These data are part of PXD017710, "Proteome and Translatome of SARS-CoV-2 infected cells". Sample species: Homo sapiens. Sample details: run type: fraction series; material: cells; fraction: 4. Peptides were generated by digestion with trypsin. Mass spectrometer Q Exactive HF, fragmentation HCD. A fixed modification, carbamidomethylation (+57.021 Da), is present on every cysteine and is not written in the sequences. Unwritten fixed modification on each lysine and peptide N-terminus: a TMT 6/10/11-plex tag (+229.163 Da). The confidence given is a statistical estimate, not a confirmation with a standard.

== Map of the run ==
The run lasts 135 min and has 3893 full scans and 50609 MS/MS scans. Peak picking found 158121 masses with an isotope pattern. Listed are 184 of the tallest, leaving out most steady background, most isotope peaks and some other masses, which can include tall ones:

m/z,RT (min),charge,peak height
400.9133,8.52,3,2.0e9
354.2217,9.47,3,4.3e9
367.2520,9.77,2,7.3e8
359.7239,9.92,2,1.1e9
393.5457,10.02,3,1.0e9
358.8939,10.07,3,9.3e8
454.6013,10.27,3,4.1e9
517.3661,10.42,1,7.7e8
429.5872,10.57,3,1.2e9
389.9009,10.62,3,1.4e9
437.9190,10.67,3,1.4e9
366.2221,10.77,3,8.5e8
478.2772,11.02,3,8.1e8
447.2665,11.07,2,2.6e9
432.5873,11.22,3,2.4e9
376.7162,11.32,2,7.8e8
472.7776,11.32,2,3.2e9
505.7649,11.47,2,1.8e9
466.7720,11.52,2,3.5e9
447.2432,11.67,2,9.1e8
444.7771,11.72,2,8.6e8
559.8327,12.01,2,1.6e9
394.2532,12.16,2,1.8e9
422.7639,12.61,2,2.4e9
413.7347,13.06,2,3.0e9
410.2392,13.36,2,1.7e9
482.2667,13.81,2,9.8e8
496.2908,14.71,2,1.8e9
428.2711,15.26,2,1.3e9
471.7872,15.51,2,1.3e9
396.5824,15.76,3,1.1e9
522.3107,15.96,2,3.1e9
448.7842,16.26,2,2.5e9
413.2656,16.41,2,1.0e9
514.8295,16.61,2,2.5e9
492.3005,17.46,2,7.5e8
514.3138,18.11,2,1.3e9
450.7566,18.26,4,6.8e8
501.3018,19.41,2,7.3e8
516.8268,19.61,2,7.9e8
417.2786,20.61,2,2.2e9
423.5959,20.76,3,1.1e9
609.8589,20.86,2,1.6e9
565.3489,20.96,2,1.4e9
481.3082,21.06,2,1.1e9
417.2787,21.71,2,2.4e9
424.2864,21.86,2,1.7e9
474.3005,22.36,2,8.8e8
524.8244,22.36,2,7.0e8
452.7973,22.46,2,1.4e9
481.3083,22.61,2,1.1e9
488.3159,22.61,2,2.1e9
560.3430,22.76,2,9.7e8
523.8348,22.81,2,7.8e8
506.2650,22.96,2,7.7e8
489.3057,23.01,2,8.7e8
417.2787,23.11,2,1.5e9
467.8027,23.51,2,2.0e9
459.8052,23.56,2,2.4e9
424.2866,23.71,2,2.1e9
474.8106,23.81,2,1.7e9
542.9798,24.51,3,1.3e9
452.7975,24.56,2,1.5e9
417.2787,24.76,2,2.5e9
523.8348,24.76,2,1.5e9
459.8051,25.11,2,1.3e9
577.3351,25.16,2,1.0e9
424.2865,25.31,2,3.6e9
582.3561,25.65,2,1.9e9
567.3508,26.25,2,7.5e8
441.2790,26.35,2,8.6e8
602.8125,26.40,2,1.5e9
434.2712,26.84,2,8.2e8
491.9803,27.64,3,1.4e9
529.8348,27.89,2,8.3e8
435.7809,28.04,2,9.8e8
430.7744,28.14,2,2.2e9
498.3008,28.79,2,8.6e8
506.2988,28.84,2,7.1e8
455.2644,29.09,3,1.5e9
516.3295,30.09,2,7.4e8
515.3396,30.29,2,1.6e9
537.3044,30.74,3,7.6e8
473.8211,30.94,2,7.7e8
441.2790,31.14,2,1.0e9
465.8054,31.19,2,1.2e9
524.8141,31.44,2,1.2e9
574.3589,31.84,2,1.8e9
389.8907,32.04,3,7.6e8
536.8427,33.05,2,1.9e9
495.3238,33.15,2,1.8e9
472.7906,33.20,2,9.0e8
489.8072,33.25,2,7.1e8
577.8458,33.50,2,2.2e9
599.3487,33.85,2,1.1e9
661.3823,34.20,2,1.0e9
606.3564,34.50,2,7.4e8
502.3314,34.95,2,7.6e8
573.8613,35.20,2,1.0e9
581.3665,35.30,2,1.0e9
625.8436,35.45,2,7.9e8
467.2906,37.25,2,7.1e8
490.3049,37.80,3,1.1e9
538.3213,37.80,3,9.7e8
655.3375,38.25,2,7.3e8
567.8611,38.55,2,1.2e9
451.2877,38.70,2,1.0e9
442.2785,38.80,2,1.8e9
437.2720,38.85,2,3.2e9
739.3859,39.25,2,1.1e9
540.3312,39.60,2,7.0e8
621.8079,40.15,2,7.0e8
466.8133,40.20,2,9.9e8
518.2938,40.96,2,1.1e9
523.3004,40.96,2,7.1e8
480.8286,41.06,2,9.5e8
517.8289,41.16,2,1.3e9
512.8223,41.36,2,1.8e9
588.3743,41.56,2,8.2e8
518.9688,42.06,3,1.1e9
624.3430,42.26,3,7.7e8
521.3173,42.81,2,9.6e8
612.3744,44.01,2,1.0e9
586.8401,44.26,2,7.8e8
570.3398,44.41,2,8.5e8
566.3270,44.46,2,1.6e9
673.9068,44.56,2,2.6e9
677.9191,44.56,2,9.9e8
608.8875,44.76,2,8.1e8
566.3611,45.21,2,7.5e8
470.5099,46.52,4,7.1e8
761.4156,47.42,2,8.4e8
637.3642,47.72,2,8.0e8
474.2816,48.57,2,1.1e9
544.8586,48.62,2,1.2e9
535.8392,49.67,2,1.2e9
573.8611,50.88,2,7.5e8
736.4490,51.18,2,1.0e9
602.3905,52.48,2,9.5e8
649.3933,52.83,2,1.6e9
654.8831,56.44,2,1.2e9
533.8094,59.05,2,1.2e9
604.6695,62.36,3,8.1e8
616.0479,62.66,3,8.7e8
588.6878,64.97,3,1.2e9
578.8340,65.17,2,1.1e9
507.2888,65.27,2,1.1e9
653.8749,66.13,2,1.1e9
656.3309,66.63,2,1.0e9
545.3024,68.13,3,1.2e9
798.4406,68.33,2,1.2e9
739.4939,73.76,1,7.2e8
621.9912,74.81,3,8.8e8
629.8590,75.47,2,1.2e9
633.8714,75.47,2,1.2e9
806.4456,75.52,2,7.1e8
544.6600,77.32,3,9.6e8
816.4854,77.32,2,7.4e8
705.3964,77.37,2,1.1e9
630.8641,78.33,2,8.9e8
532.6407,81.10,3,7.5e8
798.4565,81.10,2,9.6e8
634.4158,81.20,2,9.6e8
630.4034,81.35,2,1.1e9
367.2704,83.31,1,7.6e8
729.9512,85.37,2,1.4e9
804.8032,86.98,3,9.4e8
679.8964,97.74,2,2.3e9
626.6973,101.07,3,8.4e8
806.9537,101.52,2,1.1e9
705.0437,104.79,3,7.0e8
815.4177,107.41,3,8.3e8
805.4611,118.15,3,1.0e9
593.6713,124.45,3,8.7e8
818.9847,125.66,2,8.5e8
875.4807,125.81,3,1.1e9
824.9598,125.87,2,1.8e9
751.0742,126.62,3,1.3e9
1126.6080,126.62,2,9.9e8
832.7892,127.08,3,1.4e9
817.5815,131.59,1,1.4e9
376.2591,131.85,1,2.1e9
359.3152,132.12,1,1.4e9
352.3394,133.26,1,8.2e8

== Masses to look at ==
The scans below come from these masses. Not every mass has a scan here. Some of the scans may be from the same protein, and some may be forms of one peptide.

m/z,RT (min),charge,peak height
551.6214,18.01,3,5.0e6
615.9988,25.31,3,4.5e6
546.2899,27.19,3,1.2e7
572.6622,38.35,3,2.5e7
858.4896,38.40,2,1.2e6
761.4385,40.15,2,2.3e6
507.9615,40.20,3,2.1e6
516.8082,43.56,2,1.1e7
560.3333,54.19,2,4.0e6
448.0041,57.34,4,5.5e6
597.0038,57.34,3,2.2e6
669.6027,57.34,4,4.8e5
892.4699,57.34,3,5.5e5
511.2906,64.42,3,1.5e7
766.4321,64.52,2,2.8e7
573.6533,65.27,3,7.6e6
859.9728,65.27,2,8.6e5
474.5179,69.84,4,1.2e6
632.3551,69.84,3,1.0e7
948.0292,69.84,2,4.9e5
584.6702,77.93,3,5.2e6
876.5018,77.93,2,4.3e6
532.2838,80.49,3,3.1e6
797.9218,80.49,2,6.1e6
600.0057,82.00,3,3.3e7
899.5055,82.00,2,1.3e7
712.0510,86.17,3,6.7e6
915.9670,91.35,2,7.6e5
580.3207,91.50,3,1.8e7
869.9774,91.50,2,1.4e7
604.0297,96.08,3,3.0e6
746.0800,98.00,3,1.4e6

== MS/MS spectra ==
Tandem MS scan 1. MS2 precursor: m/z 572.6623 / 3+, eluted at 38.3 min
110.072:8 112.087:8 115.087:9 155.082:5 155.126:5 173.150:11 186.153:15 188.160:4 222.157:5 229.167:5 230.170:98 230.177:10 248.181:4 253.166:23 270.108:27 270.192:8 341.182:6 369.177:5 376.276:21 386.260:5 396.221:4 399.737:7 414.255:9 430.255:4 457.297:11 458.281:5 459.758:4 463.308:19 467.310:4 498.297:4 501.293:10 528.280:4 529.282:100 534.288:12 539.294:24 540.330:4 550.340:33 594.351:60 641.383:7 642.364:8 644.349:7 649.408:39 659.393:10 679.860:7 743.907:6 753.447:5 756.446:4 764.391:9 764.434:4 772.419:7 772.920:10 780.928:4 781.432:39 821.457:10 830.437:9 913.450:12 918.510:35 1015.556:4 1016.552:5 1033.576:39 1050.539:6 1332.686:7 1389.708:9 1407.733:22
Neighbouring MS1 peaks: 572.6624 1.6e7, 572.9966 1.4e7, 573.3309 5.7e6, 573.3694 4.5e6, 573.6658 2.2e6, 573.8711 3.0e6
Peak identities: 529.282 b3; 230.170 intact tag; 594.351 y9++; 649.408 y4; 918.510 y7; 550.340 y3; 270.108 int. PGD; 376.276 y1; 463.308 y2; 534.288 b8++; 501.293 a3; 821.457 y6; 414.255 b2; 270.192 int. LR; 642.364 b4; 112.087 Imm-R-NH3; 399.737 b5++; 1050.539 b8-NH3; 155.082 int. PG; 386.260 a2; 369.177 int. PGDV; 459.758 y7++; 764.434 y5
Assignment: PSDLRPGDVSSK, probability 0.99

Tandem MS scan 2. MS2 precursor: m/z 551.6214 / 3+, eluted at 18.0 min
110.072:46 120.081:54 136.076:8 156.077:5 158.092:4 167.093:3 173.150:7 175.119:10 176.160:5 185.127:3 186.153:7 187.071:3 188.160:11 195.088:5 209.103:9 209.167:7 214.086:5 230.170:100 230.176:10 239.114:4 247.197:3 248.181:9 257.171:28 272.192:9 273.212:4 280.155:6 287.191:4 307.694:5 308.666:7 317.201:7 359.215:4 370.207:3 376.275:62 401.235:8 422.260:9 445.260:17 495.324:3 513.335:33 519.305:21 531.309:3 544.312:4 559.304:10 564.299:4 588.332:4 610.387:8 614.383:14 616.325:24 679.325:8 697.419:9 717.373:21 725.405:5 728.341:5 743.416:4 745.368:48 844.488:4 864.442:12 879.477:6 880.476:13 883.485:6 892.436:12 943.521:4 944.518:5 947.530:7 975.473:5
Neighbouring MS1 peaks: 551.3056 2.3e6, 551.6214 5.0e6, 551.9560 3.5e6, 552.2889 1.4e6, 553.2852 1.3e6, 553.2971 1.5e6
Peak identities: 230.170 intact tag; 376.275 y1; 120.081 Imm-F; 745.368 b5; 110.072 Imm-H; 513.335 y2; 257.171 y2++; 616.325 b4; 717.373 a5; 445.260 b2; 614.383 y3; 892.436 b6; 864.442 a6; 559.304 b3; 697.419 y4-CH4SO; 317.201 b1; 728.341 b5-NH3; 975.473 b7-CH4SO; 307.694 y3++; 239.114 int. TH; 588.332 a4; 844.488 y5-CH4SO; 531.309 a3; 495.324 y2-H2O; 187.071 int. GE
Assignment: SQNGEFM(ox)THK, probability 0.99

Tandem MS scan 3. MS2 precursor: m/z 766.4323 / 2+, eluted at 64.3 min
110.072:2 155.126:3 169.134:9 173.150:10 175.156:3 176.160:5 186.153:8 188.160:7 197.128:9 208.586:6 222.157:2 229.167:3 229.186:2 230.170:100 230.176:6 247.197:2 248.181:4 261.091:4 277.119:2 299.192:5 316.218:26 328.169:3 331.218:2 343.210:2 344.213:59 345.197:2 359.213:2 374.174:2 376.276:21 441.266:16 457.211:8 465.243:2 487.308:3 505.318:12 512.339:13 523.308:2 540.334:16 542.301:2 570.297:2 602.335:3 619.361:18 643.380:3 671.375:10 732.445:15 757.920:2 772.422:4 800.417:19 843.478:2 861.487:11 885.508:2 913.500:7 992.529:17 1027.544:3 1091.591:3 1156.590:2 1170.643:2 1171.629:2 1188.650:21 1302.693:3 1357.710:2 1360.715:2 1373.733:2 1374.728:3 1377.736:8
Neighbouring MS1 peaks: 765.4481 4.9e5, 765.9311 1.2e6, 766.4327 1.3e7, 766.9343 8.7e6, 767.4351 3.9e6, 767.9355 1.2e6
Peak identities: 230.170 intact tag; 344.213 b1; 316.218 a1; 1188.650 y8; 376.276 y1; 800.417 b5; 619.361 y3; 992.529 y6; 540.334 b3; 441.266 b2; 732.445 y4; 512.339 a3; 505.318 y2; 861.487 y5; 671.375 b4; 169.134 int. PV-CO; 197.128 int. PV; 457.211 int. PVME; 913.500 b6; 261.091 int. ME; 772.422 a5; 1091.591 y7; 328.169 int. PVM; 643.380 a4; 1027.544 b7; 487.308 y2-H2O; 602.335 y3-NH3; 757.920 prec-NH3++; 843.478 y5-H2O; 1171.629 y8-NH3; 1156.590 b8; 523.308 b3-NH3; 374.174 int. MEL; 1170.643 y8-H2O; 570.297 int. PVMEL; 885.508 a6
Assignment: NPVMELNEK, probability 0.99

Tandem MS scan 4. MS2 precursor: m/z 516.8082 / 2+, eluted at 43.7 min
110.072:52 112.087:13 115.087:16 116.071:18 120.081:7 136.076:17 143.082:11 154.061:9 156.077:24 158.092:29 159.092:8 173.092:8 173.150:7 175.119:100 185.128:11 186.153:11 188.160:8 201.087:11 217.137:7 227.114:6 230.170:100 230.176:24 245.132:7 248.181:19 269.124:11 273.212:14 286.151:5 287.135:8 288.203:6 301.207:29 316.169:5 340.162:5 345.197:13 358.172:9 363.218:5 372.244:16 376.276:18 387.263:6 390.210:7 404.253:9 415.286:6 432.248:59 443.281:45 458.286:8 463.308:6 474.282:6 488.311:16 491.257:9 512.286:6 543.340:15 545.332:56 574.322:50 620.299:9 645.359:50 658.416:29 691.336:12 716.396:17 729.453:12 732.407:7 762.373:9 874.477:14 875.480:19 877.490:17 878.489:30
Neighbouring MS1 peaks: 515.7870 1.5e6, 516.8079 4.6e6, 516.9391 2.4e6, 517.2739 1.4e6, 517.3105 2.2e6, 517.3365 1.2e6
Peak identities: 230.170 intact tag; 175.119 y1; 432.248 b2; 545.332 b3; 658.416 b4; 158.092 y1-NH3; 301.207 b1; 273.212 a1; 112.087 Imm-R-NH3; 729.453 b5; 404.253 a2; 358.172 y3-NH3; 287.135 y2-NH3; 732.407 y6; 286.151 y2-H2O
Assignment: AMIIAER, probability 0.99

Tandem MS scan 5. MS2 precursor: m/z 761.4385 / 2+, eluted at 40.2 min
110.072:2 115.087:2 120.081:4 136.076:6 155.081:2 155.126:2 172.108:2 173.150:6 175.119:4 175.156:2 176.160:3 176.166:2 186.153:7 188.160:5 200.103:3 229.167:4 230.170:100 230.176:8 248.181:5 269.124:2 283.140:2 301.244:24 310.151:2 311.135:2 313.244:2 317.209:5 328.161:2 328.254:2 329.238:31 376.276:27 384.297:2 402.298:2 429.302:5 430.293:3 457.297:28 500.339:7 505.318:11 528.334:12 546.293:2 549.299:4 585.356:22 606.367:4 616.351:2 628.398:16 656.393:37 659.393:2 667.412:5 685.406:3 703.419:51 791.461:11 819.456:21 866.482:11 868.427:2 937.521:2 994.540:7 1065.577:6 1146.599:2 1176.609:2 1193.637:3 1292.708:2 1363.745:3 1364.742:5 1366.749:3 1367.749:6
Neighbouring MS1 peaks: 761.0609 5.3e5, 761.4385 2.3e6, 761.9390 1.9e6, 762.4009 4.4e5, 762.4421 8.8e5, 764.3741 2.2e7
Peak identities: 230.170 intact tag; 703.419 y4; 656.393 b5; 329.238 b1; 457.297 b2; 376.276 y1; 301.244 a1; 585.356 b4; 819.456 b6; 628.398 a5; 528.334 b3; 866.482 y5; 791.461 a6; 505.318 y2; 500.339 a3; 994.540 y7; 136.076 Imm-Y; 1065.577 y8; 429.302 a2; 606.367 y3; 685.406 y4-H2O; 200.103 int. QA; 1193.637 y9; 1176.609 y9-NH3; 328.161 int. QAGA; 1146.599 b9; 937.521 y6; 172.108 int. QA-CO
Assignment: VQAGAYPTEK, probability 0.99

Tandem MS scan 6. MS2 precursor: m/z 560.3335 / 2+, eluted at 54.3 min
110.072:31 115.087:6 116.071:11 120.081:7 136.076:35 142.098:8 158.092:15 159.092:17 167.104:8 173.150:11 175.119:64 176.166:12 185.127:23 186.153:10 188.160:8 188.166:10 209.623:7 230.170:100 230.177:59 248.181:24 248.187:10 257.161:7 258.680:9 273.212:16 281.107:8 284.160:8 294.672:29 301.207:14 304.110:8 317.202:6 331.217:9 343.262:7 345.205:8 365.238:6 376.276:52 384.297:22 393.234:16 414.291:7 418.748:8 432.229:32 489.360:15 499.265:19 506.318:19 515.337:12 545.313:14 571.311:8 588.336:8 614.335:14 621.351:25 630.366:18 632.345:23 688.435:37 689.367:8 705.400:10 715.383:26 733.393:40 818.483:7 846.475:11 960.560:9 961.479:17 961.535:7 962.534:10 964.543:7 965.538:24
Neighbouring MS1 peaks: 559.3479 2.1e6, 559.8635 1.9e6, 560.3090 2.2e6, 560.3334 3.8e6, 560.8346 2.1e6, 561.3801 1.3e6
Peak identities: 230.170 intact tag; 175.119 y1; 733.393 b5; 688.435 y6; 432.229 b2; 715.383 b5-H2O; 632.345 b4; 393.234 y7-H2O++; 158.092 y1-NH3; 614.335 b4-H2O; 545.313 b3; 846.475 b6; 705.400 a5; 257.161 y2-NH3; 818.483 a6; 317.202 b1
Assignment: SDLSTLVR, probability 0.99

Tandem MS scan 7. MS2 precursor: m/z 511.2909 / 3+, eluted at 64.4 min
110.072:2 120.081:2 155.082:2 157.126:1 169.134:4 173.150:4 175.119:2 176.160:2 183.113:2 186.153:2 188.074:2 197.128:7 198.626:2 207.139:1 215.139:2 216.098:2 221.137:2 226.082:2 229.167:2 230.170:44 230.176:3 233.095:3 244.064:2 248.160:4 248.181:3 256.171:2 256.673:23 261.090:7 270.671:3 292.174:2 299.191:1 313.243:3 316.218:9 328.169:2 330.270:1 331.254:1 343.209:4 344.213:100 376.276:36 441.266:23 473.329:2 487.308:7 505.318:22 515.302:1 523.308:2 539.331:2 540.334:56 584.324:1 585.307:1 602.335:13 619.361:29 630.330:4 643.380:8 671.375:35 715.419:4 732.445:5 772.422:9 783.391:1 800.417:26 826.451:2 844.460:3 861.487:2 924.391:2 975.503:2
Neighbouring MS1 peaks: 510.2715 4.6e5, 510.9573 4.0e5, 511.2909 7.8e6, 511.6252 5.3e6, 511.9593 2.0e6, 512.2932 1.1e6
Same neutral mass as scan 3, at another charge and at about the same time. Shared peaks include that scan's b3, b4, b5, y1, y2, y3, y4 and y5.
Peak identities: 344.213 b1; 540.334 b3; 230.170 intact tag; 376.276 y1; 671.375 b4; 619.361 y3; 800.417 b5; 441.266 b2; 505.318 y2; 602.335 y3-NH3; 316.218 a1; 772.422 a5; 643.380 a4; 197.128 int. PV; 261.090 int. ME; 487.308 y2-H2O; 732.445 y4; 169.134 int. PV-CO; 715.419 y4-NH3; 233.095 int. ME-CO; 844.460 y5-NH3; 328.169 int. PVM; 861.487 y5; 523.308 b3-NH3; 975.503 y6-NH3; 783.391 b5-NH3
Assignment: NPVMELNEK, probability 0.99

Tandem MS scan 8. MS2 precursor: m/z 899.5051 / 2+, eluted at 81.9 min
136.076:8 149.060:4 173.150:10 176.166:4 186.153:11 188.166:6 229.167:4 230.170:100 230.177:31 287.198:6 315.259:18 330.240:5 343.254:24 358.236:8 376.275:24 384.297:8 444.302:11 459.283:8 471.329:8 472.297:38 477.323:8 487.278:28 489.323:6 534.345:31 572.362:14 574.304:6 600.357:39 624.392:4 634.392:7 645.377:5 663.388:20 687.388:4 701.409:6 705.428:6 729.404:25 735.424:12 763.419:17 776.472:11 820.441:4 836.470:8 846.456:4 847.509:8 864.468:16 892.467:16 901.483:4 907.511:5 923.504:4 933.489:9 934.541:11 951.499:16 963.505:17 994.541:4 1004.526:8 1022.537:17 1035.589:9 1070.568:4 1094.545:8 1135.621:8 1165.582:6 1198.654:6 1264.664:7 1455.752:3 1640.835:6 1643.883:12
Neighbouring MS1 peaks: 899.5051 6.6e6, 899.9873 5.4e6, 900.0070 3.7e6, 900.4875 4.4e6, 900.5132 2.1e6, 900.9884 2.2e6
Peak identities: 230.170 intact tag; 600.357 b3; 472.297 b2; 534.345 y3; 376.275 y1; 343.254 b1; 663.388 y4; 315.259 a1; 763.419 b4; 1022.537 b7; 951.499 b6; 864.468 b5; 572.362 a3; 735.424 a4; 934.541 y7; 444.302 a2; 776.472 y5; 933.489 b6-H2O; 1035.589 y8; 847.509 y6; 1004.526 b7-H2O; 136.076 Imm-Y; 836.470 a5; 1135.621 b8; 477.323 y2; 1264.664 b9; 1198.654 y9; 645.377 y4-H2O; 994.541 a7; 923.504 a6; 846.456 b5-H2O; 1455.752 y11
Assignment: LEQYTSAIEGTK, probability 0.99

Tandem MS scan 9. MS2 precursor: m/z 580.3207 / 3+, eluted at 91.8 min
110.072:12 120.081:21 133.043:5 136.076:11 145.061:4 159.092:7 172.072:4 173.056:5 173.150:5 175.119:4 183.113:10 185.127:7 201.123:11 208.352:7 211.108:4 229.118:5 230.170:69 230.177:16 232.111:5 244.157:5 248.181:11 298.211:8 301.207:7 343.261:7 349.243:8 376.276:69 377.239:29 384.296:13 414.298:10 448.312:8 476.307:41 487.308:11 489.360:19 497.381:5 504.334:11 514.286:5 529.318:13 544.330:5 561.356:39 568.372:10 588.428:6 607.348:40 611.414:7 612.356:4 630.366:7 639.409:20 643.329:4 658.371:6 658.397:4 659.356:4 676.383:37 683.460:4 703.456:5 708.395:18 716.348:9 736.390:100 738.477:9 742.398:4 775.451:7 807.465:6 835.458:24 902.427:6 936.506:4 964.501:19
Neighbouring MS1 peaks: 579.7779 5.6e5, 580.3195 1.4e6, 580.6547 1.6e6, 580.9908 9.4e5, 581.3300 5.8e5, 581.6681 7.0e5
Peak identities: 736.390 b4; 376.276 y1; 230.170 intact tag; 476.307 b2; 607.348 b3; 561.356 y3; 676.383 y4; 377.239 b1; 835.458 b5; 120.081 Imm-F; 964.501 b6; 708.395 a4; 504.334 y2; 201.123 int. EV-CO; 487.308 y2-NH3; 448.312 a2; 349.243 a1; 775.451 y5; 807.465 a5; 658.371 y4-H2O; 244.157 y2-NH3++; 229.118 int. EV; 544.330 y3-NH3; 173.056 int. DG; 659.356 y4-NH3; 211.108 int. EV-H2O; 145.061 int. DG-CO; 936.506 a6
Assignment: FVMEVEVDGQK, probability 0.99

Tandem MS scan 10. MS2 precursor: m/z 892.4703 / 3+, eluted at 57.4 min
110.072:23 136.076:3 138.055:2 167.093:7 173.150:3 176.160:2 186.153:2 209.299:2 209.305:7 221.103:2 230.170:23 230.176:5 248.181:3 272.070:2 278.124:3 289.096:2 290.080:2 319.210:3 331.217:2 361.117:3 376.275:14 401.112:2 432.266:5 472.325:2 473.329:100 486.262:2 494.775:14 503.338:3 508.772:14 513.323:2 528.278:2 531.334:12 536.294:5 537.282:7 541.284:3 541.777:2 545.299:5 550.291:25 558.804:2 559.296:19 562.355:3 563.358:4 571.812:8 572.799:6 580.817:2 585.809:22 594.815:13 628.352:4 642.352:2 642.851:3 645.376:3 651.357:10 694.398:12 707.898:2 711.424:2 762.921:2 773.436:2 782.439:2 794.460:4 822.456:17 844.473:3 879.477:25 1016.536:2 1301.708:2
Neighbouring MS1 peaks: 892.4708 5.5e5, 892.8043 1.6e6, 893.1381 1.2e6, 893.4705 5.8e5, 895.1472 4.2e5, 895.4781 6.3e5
Peak identities: 473.329 y2; 550.291 b8-H2O++; 879.477 b6; 230.170 intact tag; 110.072 Imm-H; 585.809 b9-H2O++; 559.296 b8++; 822.456 b5; 508.772 b7++; 376.275 y1; 594.815 b9++; 694.398 b4; 531.334 b3; 651.357 b10++; 432.266 b2; 794.460 a5; 628.352 y4-NH3; 642.851 b10-H2O++ isotope; 136.076 Imm-Y; 361.117 int. CEA; 844.473 y6; 645.376 y4; 503.338 a3; 1301.708 b10; 642.352 b10-H2O++; 1016.536 b7; 272.070 int. CE-H2O; 707.898 b11++; 762.921 b12-H2O++; 331.217 b1; 289.096 int. QC; 290.080 int. CE; 773.436 y5; 513.323 b3-H2O
Assignment: TTVYQGHTALLQCEAQGDPK, probability 0.99

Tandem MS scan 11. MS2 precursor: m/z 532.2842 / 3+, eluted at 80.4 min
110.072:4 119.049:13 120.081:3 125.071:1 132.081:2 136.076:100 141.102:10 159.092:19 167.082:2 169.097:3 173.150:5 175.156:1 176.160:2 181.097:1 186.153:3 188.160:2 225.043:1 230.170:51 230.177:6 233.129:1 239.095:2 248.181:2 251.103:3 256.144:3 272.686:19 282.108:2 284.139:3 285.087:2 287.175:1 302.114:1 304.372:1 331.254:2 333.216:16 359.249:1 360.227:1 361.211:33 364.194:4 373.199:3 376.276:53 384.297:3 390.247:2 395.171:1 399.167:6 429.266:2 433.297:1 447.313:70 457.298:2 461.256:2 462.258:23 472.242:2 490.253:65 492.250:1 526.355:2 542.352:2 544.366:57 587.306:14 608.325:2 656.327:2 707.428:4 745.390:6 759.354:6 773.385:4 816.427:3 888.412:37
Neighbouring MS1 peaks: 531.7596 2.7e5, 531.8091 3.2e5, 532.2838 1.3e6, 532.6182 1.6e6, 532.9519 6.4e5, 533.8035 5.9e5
Peak identities: 136.076 Imm-Y; 447.313 y2; 490.253 b2; 544.366 y3; 376.276 y1; 230.170 intact tag; 888.412 b5; 361.211 b1; 462.258 a2; 159.092 Imm-W; 272.686 y3++; 333.216 a1; 587.306 b3; 141.102 int. PA-CO; 399.167 int. PWD; 745.390 a4; 773.385 b4; 707.428 y4; 169.097 int. PA; 284.139 int. PW; 256.144 int. PW-CO; 472.242 b2-H2O; 526.355 y3-H2O; 302.114 int. WD; 359.249 y1-NH3
Assignment: MEPWDYPAK, probability 0.99

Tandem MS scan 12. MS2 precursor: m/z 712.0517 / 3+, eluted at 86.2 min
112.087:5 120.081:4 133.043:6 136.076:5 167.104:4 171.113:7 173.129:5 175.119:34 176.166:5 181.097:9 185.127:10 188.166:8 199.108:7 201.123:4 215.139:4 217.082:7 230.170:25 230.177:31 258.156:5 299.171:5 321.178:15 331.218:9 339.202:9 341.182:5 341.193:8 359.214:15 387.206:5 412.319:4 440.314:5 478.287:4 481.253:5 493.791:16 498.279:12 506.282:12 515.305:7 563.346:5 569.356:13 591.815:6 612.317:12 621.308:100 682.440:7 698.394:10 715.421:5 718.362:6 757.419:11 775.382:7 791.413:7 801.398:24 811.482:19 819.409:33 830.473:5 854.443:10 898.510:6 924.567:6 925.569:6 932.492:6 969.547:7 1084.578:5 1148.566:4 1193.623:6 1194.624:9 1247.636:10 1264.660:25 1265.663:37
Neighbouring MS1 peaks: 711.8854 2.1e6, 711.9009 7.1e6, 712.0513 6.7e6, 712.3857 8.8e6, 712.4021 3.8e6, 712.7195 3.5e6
Peak identities: 621.308 b3; 175.119 y1; 819.409 b5; 230.170 intact tag; 801.398 b5-H2O; 811.482 y7-NH3; 493.791 y9++; 359.214 b1; 498.279 y4-NH3; 506.282 b2; 757.419 y14++; 698.394 y6-NH3; 331.218 y2; 181.097 int. PT-H2O; 341.193 int. PSR; 217.082 int. TD; 171.113 int. PT-CO; 199.108 int. PT; 515.305 y4; 791.413 a5; 969.547 y9-NH3; 718.362 b4; 932.492 b6; 898.510 y8-NH3; 258.156 y4++; 1084.578 y10-NH3; 112.087 Imm-R-NH3; 173.129 int. SL-CO; 715.421 y6; 120.081 Imm-F; 478.287 a2; 215.139 int. TI; 1148.566 b8; 201.123 int. SL
Assignment: EFDPTITDASLSLPSRR, probability 0.99

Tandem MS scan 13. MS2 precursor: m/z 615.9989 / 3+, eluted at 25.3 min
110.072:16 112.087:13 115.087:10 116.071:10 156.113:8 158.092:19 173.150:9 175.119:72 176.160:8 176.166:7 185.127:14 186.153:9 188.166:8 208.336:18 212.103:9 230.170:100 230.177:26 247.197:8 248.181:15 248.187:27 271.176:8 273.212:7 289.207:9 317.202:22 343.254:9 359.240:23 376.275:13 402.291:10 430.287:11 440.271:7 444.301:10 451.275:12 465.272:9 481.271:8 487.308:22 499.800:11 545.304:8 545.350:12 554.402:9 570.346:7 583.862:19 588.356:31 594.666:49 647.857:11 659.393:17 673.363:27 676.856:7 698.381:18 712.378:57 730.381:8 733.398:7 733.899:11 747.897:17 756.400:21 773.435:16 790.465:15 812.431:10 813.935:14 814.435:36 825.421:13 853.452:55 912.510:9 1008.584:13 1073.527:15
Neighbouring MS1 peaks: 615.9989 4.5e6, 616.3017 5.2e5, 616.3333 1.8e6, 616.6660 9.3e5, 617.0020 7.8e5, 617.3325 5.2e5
Peak identities: 230.170 intact tag; 175.119 y1; 853.452 y9-CH4SO; 594.666 prec-CH4SO+++; 588.356 b4; 673.363 y7; 359.240 y3; 317.202 b1; 487.308 b3; 756.400 y8-CH4SO; 158.092 y1-NH3; 659.393 b5; 773.435 b6; 112.087 Imm-R-NH3; 1008.584 b8-H2O; 430.287 b2; 402.291 a2; 465.272 b7++; 912.510 b7-NH3; 289.207 a1; 545.304 y5; 271.176 y2-NH3; 570.346 b4-H2O
Assignment: SIGTANRPM(ox)GAGEALR, probability 0.99

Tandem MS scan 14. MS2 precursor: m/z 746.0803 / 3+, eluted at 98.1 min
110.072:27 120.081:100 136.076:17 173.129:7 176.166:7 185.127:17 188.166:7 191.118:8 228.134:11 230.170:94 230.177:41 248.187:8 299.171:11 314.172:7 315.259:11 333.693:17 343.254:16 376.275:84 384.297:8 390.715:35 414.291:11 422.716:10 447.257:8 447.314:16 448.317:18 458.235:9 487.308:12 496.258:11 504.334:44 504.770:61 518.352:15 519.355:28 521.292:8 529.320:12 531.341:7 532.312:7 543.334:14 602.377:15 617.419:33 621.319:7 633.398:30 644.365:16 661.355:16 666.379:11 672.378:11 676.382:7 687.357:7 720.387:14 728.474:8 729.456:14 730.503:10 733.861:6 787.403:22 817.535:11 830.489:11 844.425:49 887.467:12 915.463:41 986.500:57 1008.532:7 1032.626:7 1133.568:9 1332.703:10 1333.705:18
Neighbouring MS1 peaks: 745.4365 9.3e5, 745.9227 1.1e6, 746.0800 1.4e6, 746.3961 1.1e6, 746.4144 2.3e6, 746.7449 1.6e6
Peak identities: 120.081 Imm-F; 230.170 intact tag; 376.275 y1; 986.500 b8; 844.425 b6; 504.334 y2; 915.463 b7; 617.419 y3; 787.403 b5; 343.254 b1; 543.334 b3; 887.467 a7; 487.308 y2-NH3; 414.291 b2; 672.378 b4; 315.259 a1; 817.535 y5; 730.503 y4; 1133.568 b9; 1032.626 y8
Assignment: IAEEN(deam)GAAFAGGTSLIQK, probability 0.99

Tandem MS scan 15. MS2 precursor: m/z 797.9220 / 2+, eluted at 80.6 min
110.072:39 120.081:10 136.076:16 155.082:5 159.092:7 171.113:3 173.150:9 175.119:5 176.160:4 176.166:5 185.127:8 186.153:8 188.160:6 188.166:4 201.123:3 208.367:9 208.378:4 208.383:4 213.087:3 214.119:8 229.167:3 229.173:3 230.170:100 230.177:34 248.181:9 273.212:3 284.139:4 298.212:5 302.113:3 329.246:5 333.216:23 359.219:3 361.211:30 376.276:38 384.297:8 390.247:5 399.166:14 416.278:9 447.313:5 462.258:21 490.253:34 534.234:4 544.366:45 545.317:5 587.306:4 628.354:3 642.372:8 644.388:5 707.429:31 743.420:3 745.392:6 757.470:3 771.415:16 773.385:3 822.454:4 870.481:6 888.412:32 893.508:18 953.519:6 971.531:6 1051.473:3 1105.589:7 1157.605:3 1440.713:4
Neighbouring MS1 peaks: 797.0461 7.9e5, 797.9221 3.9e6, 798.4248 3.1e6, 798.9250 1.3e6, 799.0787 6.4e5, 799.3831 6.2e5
Same neutral mass as scan 11, in a different charge state and at about the same time. The peaks in common include that scan's b2, b3, b4, b5, y1, y2, y3 and y4.
Peak identities: 230.170 intact tag; 544.366 y3; 376.276 y1; 490.253 b2; 888.412 b5; 707.429 y4; 361.211 b1; 333.216 a1; 462.258 a2; 136.076 Imm-Y; 399.166 int. PWD; 1105.589 y7; 159.092 Imm-W; 745.392 a4; 447.313 y2; 587.306 b3; 284.139 int. PW; 822.454 y5; 302.113 int. WD; 773.385 b4; 1051.473 b6
Assignment: MEPWDYPAK, probability 0.99

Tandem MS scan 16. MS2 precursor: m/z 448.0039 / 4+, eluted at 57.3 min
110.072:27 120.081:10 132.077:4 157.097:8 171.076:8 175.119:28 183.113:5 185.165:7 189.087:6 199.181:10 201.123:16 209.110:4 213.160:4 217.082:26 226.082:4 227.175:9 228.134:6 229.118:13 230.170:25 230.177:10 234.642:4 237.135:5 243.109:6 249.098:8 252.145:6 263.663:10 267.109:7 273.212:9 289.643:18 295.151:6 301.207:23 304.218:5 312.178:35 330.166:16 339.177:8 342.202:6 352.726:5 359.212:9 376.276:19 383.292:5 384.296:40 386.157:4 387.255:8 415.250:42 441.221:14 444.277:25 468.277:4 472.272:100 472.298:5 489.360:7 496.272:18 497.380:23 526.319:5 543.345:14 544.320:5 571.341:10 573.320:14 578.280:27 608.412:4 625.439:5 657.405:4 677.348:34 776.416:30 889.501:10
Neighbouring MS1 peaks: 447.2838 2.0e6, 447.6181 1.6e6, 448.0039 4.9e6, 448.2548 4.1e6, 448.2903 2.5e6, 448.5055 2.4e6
Peak identities: 472.272 b3; 415.250 b2; 312.178 y2; 677.348 y5; 776.416 y6; 175.119 y1; 110.072 Imm-H; 578.280 y4; 217.082 int. TD; 230.170 intact tag; 444.277 a3; 301.207 b1; 289.643 y4++; 330.166 int. TDL; 201.123 int. VT; 543.345 a4; 441.221 y3; 229.118 int. DL; 571.341 b4; 889.501 y7; 199.181 int. LL-CO; 227.175 int. LL; 273.212 a1; 387.255 a2; 249.098 int. HE-H2O; 339.177 y5++; 157.097 int. GV; 185.165 int. LV-CO; 267.109 int. HE; 295.151 y2-NH3; 189.087 int. TD-CO; 342.202 int. DLL; 237.135 int. VH; 183.113 int. VT-H2O; 213.160 int. LV
Assignment: ANGVTDLLVVHEHR, probability 0.99

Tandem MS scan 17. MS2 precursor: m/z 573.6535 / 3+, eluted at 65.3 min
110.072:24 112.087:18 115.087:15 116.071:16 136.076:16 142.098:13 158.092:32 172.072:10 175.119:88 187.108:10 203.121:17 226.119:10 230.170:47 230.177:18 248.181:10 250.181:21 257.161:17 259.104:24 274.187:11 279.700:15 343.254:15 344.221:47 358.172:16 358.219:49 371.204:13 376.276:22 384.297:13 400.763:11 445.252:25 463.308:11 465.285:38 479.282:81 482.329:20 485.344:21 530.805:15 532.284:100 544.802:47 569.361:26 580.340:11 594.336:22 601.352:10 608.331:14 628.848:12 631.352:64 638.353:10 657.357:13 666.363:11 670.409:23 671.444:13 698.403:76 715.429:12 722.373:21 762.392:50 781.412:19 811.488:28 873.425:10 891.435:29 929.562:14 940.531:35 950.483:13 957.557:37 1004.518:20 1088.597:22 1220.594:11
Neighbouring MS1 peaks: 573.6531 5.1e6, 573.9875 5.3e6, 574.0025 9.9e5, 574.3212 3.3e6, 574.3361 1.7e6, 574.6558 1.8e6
Peak identities: 532.284 y5; 175.119 y1; 479.282 b6++; 698.403 b4-NH3; 631.352 y6; 762.392 y7; 358.219 b4++; 544.802 b7++; 230.170 intact tag; 957.557 b6; 940.531 b6-NH3; 158.092 y1-NH3; 891.435 y8; 811.488 b5-NH3; 569.361 b3-NH3; 445.252 y4; 259.104 int. SGN; 1088.597 b7; 594.336 b8++; 250.181 b2++; 1004.518 y9; 482.329 b2-NH3; 112.087 Imm-R-NH3; 257.161 y2-NH3; 358.172 int. VSGN; 343.254 b1; 929.562 a6; 371.204 y3-NH3; 657.357 b10-H2O++; 628.848 b9-H2O++; 715.429 b4; 274.187 y2; 1220.594 y11; 666.363 b10++; 172.072 int. GN; 187.108 int. VS; 873.425 y8-H2O
Assignment: LRSELEMVSGNVR, probability 0.99

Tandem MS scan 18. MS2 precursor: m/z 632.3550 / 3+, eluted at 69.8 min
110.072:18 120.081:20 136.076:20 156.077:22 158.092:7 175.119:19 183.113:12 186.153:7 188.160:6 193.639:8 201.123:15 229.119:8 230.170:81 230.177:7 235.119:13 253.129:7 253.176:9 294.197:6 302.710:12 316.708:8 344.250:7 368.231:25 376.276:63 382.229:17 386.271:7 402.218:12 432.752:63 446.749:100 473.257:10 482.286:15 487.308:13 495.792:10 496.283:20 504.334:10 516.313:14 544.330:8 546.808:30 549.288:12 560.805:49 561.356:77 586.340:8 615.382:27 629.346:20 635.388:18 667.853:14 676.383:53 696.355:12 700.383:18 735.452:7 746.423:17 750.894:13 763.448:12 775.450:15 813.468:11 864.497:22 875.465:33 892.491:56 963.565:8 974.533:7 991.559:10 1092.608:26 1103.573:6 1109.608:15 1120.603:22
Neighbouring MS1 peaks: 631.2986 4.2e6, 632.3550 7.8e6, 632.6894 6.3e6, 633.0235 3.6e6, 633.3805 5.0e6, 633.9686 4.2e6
Relative to scan 9, this peptide measures about 156.10 Da heavier. Shared peaks include that scan's y1, y2, y3, y4 and y5. Shifted by that mass: scan 9's b3 to 763.448 (b4 here), b4 to 892.491 (b5 here), b5 to 991.559 (b6 here), b6 to 1120.603 (b7 here).
Peak identities: 446.749 b5++; 230.170 intact tag; 561.356 y3; 376.276 y1; 892.491 b5; 676.383 y4; 560.805 b7++; 875.465 b5-NH3; 615.382 b3-NH3; 1092.608 a7; 1120.603 b7; 864.497 a5; 496.283 b6++; 120.081 Imm-F; 746.423 b4-NH3; 382.229 b4++; 201.123 int. EV-CO; 775.450 y5; 516.313 b2-NH3; 667.853 b9++; 487.308 y2-NH3; 763.448 b4; 991.559 b6; 504.334 y2; 544.330 y3-NH3; 316.708 b3++; 229.119 int. EV; 963.565 a6; 193.639 b1++; 735.452 a4; 974.533 b6-NH3; 386.271 b1; 1103.573 b7-NH3
Assignment: RFVMEVEVDGQK, probability 0.99
Likely co-fragmented peptide: GGVADALLYR (2+), giving 175.119 y1; 629.346 b5; 635.388 y5; 700.383 b6; 813.468 b7

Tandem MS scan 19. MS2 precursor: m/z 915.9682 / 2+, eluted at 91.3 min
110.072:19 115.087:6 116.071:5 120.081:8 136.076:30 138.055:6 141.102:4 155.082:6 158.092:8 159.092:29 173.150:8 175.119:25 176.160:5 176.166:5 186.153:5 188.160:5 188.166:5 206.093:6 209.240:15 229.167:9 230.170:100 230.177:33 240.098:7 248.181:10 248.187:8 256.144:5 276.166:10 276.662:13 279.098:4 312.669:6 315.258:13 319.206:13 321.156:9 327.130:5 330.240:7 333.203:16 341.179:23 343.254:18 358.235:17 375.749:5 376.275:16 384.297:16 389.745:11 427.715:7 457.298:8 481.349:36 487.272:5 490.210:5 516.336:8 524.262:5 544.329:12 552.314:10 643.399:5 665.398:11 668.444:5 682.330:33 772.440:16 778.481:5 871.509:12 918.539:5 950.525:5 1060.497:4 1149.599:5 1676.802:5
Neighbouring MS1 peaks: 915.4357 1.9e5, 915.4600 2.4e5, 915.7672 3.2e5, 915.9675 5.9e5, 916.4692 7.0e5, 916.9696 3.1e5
Peak identities: 230.170 intact tag; 682.330 y5; 136.076 Imm-Y; 159.092 Imm-W; 175.119 y1; 343.254 b1; 772.440 b5; 315.258 a1; 544.329 b3; 871.509 b6; 321.156 y2-NH3; 457.298 b2; 158.092 y1-NH3; 516.336 a3; 643.399 b4; 1149.599 b8; 524.262 y3
Assignment: INSVEVYDGTWYR, probability 0.99

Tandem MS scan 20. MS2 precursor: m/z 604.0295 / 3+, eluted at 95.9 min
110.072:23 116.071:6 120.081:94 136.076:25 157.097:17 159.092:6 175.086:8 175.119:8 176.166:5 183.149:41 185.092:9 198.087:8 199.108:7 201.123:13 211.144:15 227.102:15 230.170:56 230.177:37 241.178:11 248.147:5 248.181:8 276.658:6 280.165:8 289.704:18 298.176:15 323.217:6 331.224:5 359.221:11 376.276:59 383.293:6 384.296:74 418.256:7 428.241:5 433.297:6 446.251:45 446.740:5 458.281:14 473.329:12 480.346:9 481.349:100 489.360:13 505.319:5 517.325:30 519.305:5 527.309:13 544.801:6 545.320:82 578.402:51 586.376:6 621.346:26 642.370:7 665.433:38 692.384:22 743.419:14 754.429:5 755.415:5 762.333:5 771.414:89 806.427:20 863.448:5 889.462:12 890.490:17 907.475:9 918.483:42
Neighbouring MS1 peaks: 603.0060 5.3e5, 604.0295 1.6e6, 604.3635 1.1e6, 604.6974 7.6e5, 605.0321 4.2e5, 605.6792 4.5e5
Peak identities: -
Assignment: unknown

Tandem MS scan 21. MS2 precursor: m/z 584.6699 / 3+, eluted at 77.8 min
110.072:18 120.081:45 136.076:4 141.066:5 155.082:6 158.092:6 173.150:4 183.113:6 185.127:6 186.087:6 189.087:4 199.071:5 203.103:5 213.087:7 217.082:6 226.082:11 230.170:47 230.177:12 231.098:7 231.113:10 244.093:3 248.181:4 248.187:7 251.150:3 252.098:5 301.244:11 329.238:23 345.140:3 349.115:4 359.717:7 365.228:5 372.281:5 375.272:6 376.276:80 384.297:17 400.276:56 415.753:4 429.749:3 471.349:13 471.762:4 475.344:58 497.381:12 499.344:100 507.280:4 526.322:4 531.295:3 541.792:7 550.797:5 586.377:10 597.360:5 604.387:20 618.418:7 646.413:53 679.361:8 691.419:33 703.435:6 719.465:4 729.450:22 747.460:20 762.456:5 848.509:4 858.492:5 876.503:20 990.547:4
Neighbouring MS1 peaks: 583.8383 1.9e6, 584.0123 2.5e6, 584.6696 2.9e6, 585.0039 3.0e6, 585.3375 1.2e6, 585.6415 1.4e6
Peak identities: 499.344 b3; 376.276 y1; 475.344 y2; 400.276 b2; 646.413 b4; 230.170 intact tag; 120.081 Imm-F; 691.419 y4; 329.238 b1; 729.450 b5-H2O; 747.460 b5; 604.387 y3; 876.503 b6; 471.349 a3; 226.082 int. EN-H2O; 301.244 a1; 586.377 y3-H2O; 213.087 int. TE-H2O; 231.098 int. TE; 618.418 a4; 158.092 int. NA-CO; 217.082 int. SE; 186.087 int. NA; 858.492 b6-H2O; 762.456 y5; 203.103 int. TE-CO; 372.281 a2; 199.071 int. SE-H2O; 189.087 int. SE-CO; 990.547 b7; 848.509 a6; 719.465 a5; 429.749 y6-H2O++; 244.093 int. EN; 345.140 int. TEN
Assignment: VAVFTENASEVK, probability 0.99

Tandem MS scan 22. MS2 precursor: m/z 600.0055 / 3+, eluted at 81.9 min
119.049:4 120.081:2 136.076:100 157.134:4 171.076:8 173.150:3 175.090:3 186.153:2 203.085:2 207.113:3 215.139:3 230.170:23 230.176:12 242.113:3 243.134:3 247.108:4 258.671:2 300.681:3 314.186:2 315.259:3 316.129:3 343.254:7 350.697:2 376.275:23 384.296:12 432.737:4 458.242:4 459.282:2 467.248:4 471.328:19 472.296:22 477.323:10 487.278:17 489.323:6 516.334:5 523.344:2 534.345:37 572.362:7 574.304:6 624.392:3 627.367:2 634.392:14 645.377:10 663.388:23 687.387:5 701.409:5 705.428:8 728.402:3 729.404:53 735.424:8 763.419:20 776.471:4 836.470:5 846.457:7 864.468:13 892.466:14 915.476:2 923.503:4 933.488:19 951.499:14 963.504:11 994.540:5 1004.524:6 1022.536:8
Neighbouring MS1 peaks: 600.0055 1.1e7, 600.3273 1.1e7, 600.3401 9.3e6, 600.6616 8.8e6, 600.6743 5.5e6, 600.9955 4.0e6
Same neutral mass as scan 8, at another charge and at about the same time. Shared peaks include that scan's b5, b6, b7, y1, y2, y3, y4 and y5.
Peak identities: 136.076 Imm-Y; 534.345 y3; 230.170 intact tag; 663.388 y4; 376.275 y1; 472.296 b2; 763.419 b4; 933.488 b6-H2O; 951.499 b6; 864.468 b5; 645.377 y4-H2O; 477.323 y2; 735.424 a4; 1022.536 b7; 572.362 a3; 343.254 b1; 846.457 b5-H2O; 1004.524 b7-H2O; 516.334 y3-H2O; 836.470 a5; 994.540 a7; 776.471 y5; 923.503 a6; 243.134 int. IE; 215.139 int. IE-CO; 315.259 a1; 258.671 y3-H2O++
Assignment: LEQYTSAIEGTK, probability 0.99

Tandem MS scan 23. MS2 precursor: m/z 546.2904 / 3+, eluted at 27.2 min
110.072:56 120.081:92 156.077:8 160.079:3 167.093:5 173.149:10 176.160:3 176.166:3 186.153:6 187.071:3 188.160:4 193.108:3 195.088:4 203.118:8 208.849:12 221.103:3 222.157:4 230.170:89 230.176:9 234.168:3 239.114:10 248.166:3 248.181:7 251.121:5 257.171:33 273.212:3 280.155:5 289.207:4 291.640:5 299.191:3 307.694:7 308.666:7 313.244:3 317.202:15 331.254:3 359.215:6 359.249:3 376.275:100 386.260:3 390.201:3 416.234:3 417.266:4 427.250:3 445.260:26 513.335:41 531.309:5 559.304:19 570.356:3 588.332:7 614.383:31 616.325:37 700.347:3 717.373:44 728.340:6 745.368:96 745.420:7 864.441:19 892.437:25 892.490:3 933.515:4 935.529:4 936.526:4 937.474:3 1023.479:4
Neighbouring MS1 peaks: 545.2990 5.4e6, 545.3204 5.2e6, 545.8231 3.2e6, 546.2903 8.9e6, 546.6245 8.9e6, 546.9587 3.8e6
Compared with scan 2, the neutral mass is about 15.99 Da lighter. Shared peaks include scan 2's b4, b5, b6, y1, y2, y2++, y3 and y3++.
Peak identities: 376.275 y1; 745.368 b5; 120.081 Imm-F; 230.170 intact tag; 110.072 Imm-H; 717.373 a5; 513.335 y2; 616.325 b4; 257.171 y2++; 614.383 y3; 445.260 b2; 892.437 b6; 864.441 a6; 559.304 b3; 317.202 b1; 239.114 int. TH; 307.694 y3++; 745.420 y4; 588.332 a4; 728.340 b5-NH3; 531.309 a3; 1023.479 b7; 417.266 a2; 289.207 a1; 359.249 y1-NH3; 187.071 int. GE; 221.103 int. TH-H2O; 427.250 b2-H2O; 892.490 y5
Assignment: SQNGEFMTHK, probability 0.99

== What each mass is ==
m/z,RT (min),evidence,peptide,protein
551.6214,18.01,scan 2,SQNGEFM(ox)THK,CALD1
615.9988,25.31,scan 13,SIGTANRPM(ox)GAGEALR,ILF3
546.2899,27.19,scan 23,SQNGEFMTHK,CALD1
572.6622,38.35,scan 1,PSDLRPGDVSSK,CALD1
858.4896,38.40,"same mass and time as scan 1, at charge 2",PSDLRPGDVSSK,CALD1
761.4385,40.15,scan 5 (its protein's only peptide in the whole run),VQAGAYPTEK,NGDN (rests on one peptide)
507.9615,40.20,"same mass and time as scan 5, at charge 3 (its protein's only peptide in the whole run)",VQAGAYPTEK,NGDN (rests on one peptide)
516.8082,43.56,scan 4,AMIIAER,MRPS34
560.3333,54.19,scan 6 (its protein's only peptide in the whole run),SDLSTLVR,SKP2 (rests on one peptide)
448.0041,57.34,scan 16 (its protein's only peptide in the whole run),ANGVTDLLVVHEHR,IMP4 (rests on one peptide)
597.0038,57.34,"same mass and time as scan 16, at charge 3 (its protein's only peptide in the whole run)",ANGVTDLLVVHEHR,IMP4 (rests on one peptide)
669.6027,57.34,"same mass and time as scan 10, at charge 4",TTVYQGHTALLQCEAQGDPK,PTK7
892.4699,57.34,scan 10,TTVYQGHTALLQCEAQGDPK,PTK7
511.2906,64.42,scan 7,NPVMELNEK,ILF3 (or a close relative)
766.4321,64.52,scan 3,NPVMELNEK,ILF3 (or a close relative)
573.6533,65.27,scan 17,LRSELEMVSGNVR,TOM1
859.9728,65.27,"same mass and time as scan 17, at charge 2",LRSELEMVSGNVR,TOM1
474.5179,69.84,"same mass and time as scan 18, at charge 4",RFVMEVEVDGQK,ILF3 (or a close relative)
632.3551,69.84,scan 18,RFVMEVEVDGQK,ILF3 (or a close relative)
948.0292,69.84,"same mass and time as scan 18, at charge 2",RFVMEVEVDGQK,ILF3 (or a close relative)
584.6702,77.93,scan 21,VAVFTENASEVK,MRPL1
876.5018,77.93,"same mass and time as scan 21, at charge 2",VAVFTENASEVK,MRPL1
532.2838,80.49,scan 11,MEPWDYPAK,MRPS34
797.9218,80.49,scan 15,MEPWDYPAK,MRPS34
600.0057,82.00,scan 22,LEQYTSAIEGTK,CALD1
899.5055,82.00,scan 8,LEQYTSAIEGTK,CALD1
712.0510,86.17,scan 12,EFDPTITDASLSLPSRR,CALD1
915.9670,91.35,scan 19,INSVEVYDGTWYR,PTK7
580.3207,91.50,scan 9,FVMEVEVDGQK,ILF3 (or a close relative)
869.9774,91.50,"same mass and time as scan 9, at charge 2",FVMEVEVDGQK,ILF3 (or a close relative)
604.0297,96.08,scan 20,unknown,-
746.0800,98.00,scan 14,IAEEN(deam)GAAFAGGTSLIQK,MRPL1

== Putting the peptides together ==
- Scans 1, 2, 8, 12, 22 and 23: 4 peptides of Caldesmon (CALD1, Q05682). These scans cover residues 120-136, 493-502, 679-690 and 764-775 of its 793 residues.
- Scans 3, 7, 9, 13 and 18: 4 peptides of Interleukin enhancer-binding factor 3 (ILF3, Q12906). These scans cover residues 258-273, 527-535 and 554-565 of its 894 residues. 3 of the peptides could also come from a close relative.
- Scans 4, 11 and 15: 2 peptides of Small ribosomal subunit protein mS34 (MRPS34, P82930). These scans cover residues 172-178 and 198-206 of its 218 residues.
- Scans 10 and 19: 2 peptides of Inactive tyrosine-protein kinase 7 (PTK7, Q13308). These scans cover residues 468-480 and 601-620 of its 1070 residues.
- Scans 14 and 21: 2 peptides of Large ribosomal subunit protein uL1m (MRPL1, Q9BYD6). These scans cover residues 157-186 of its 325 residues.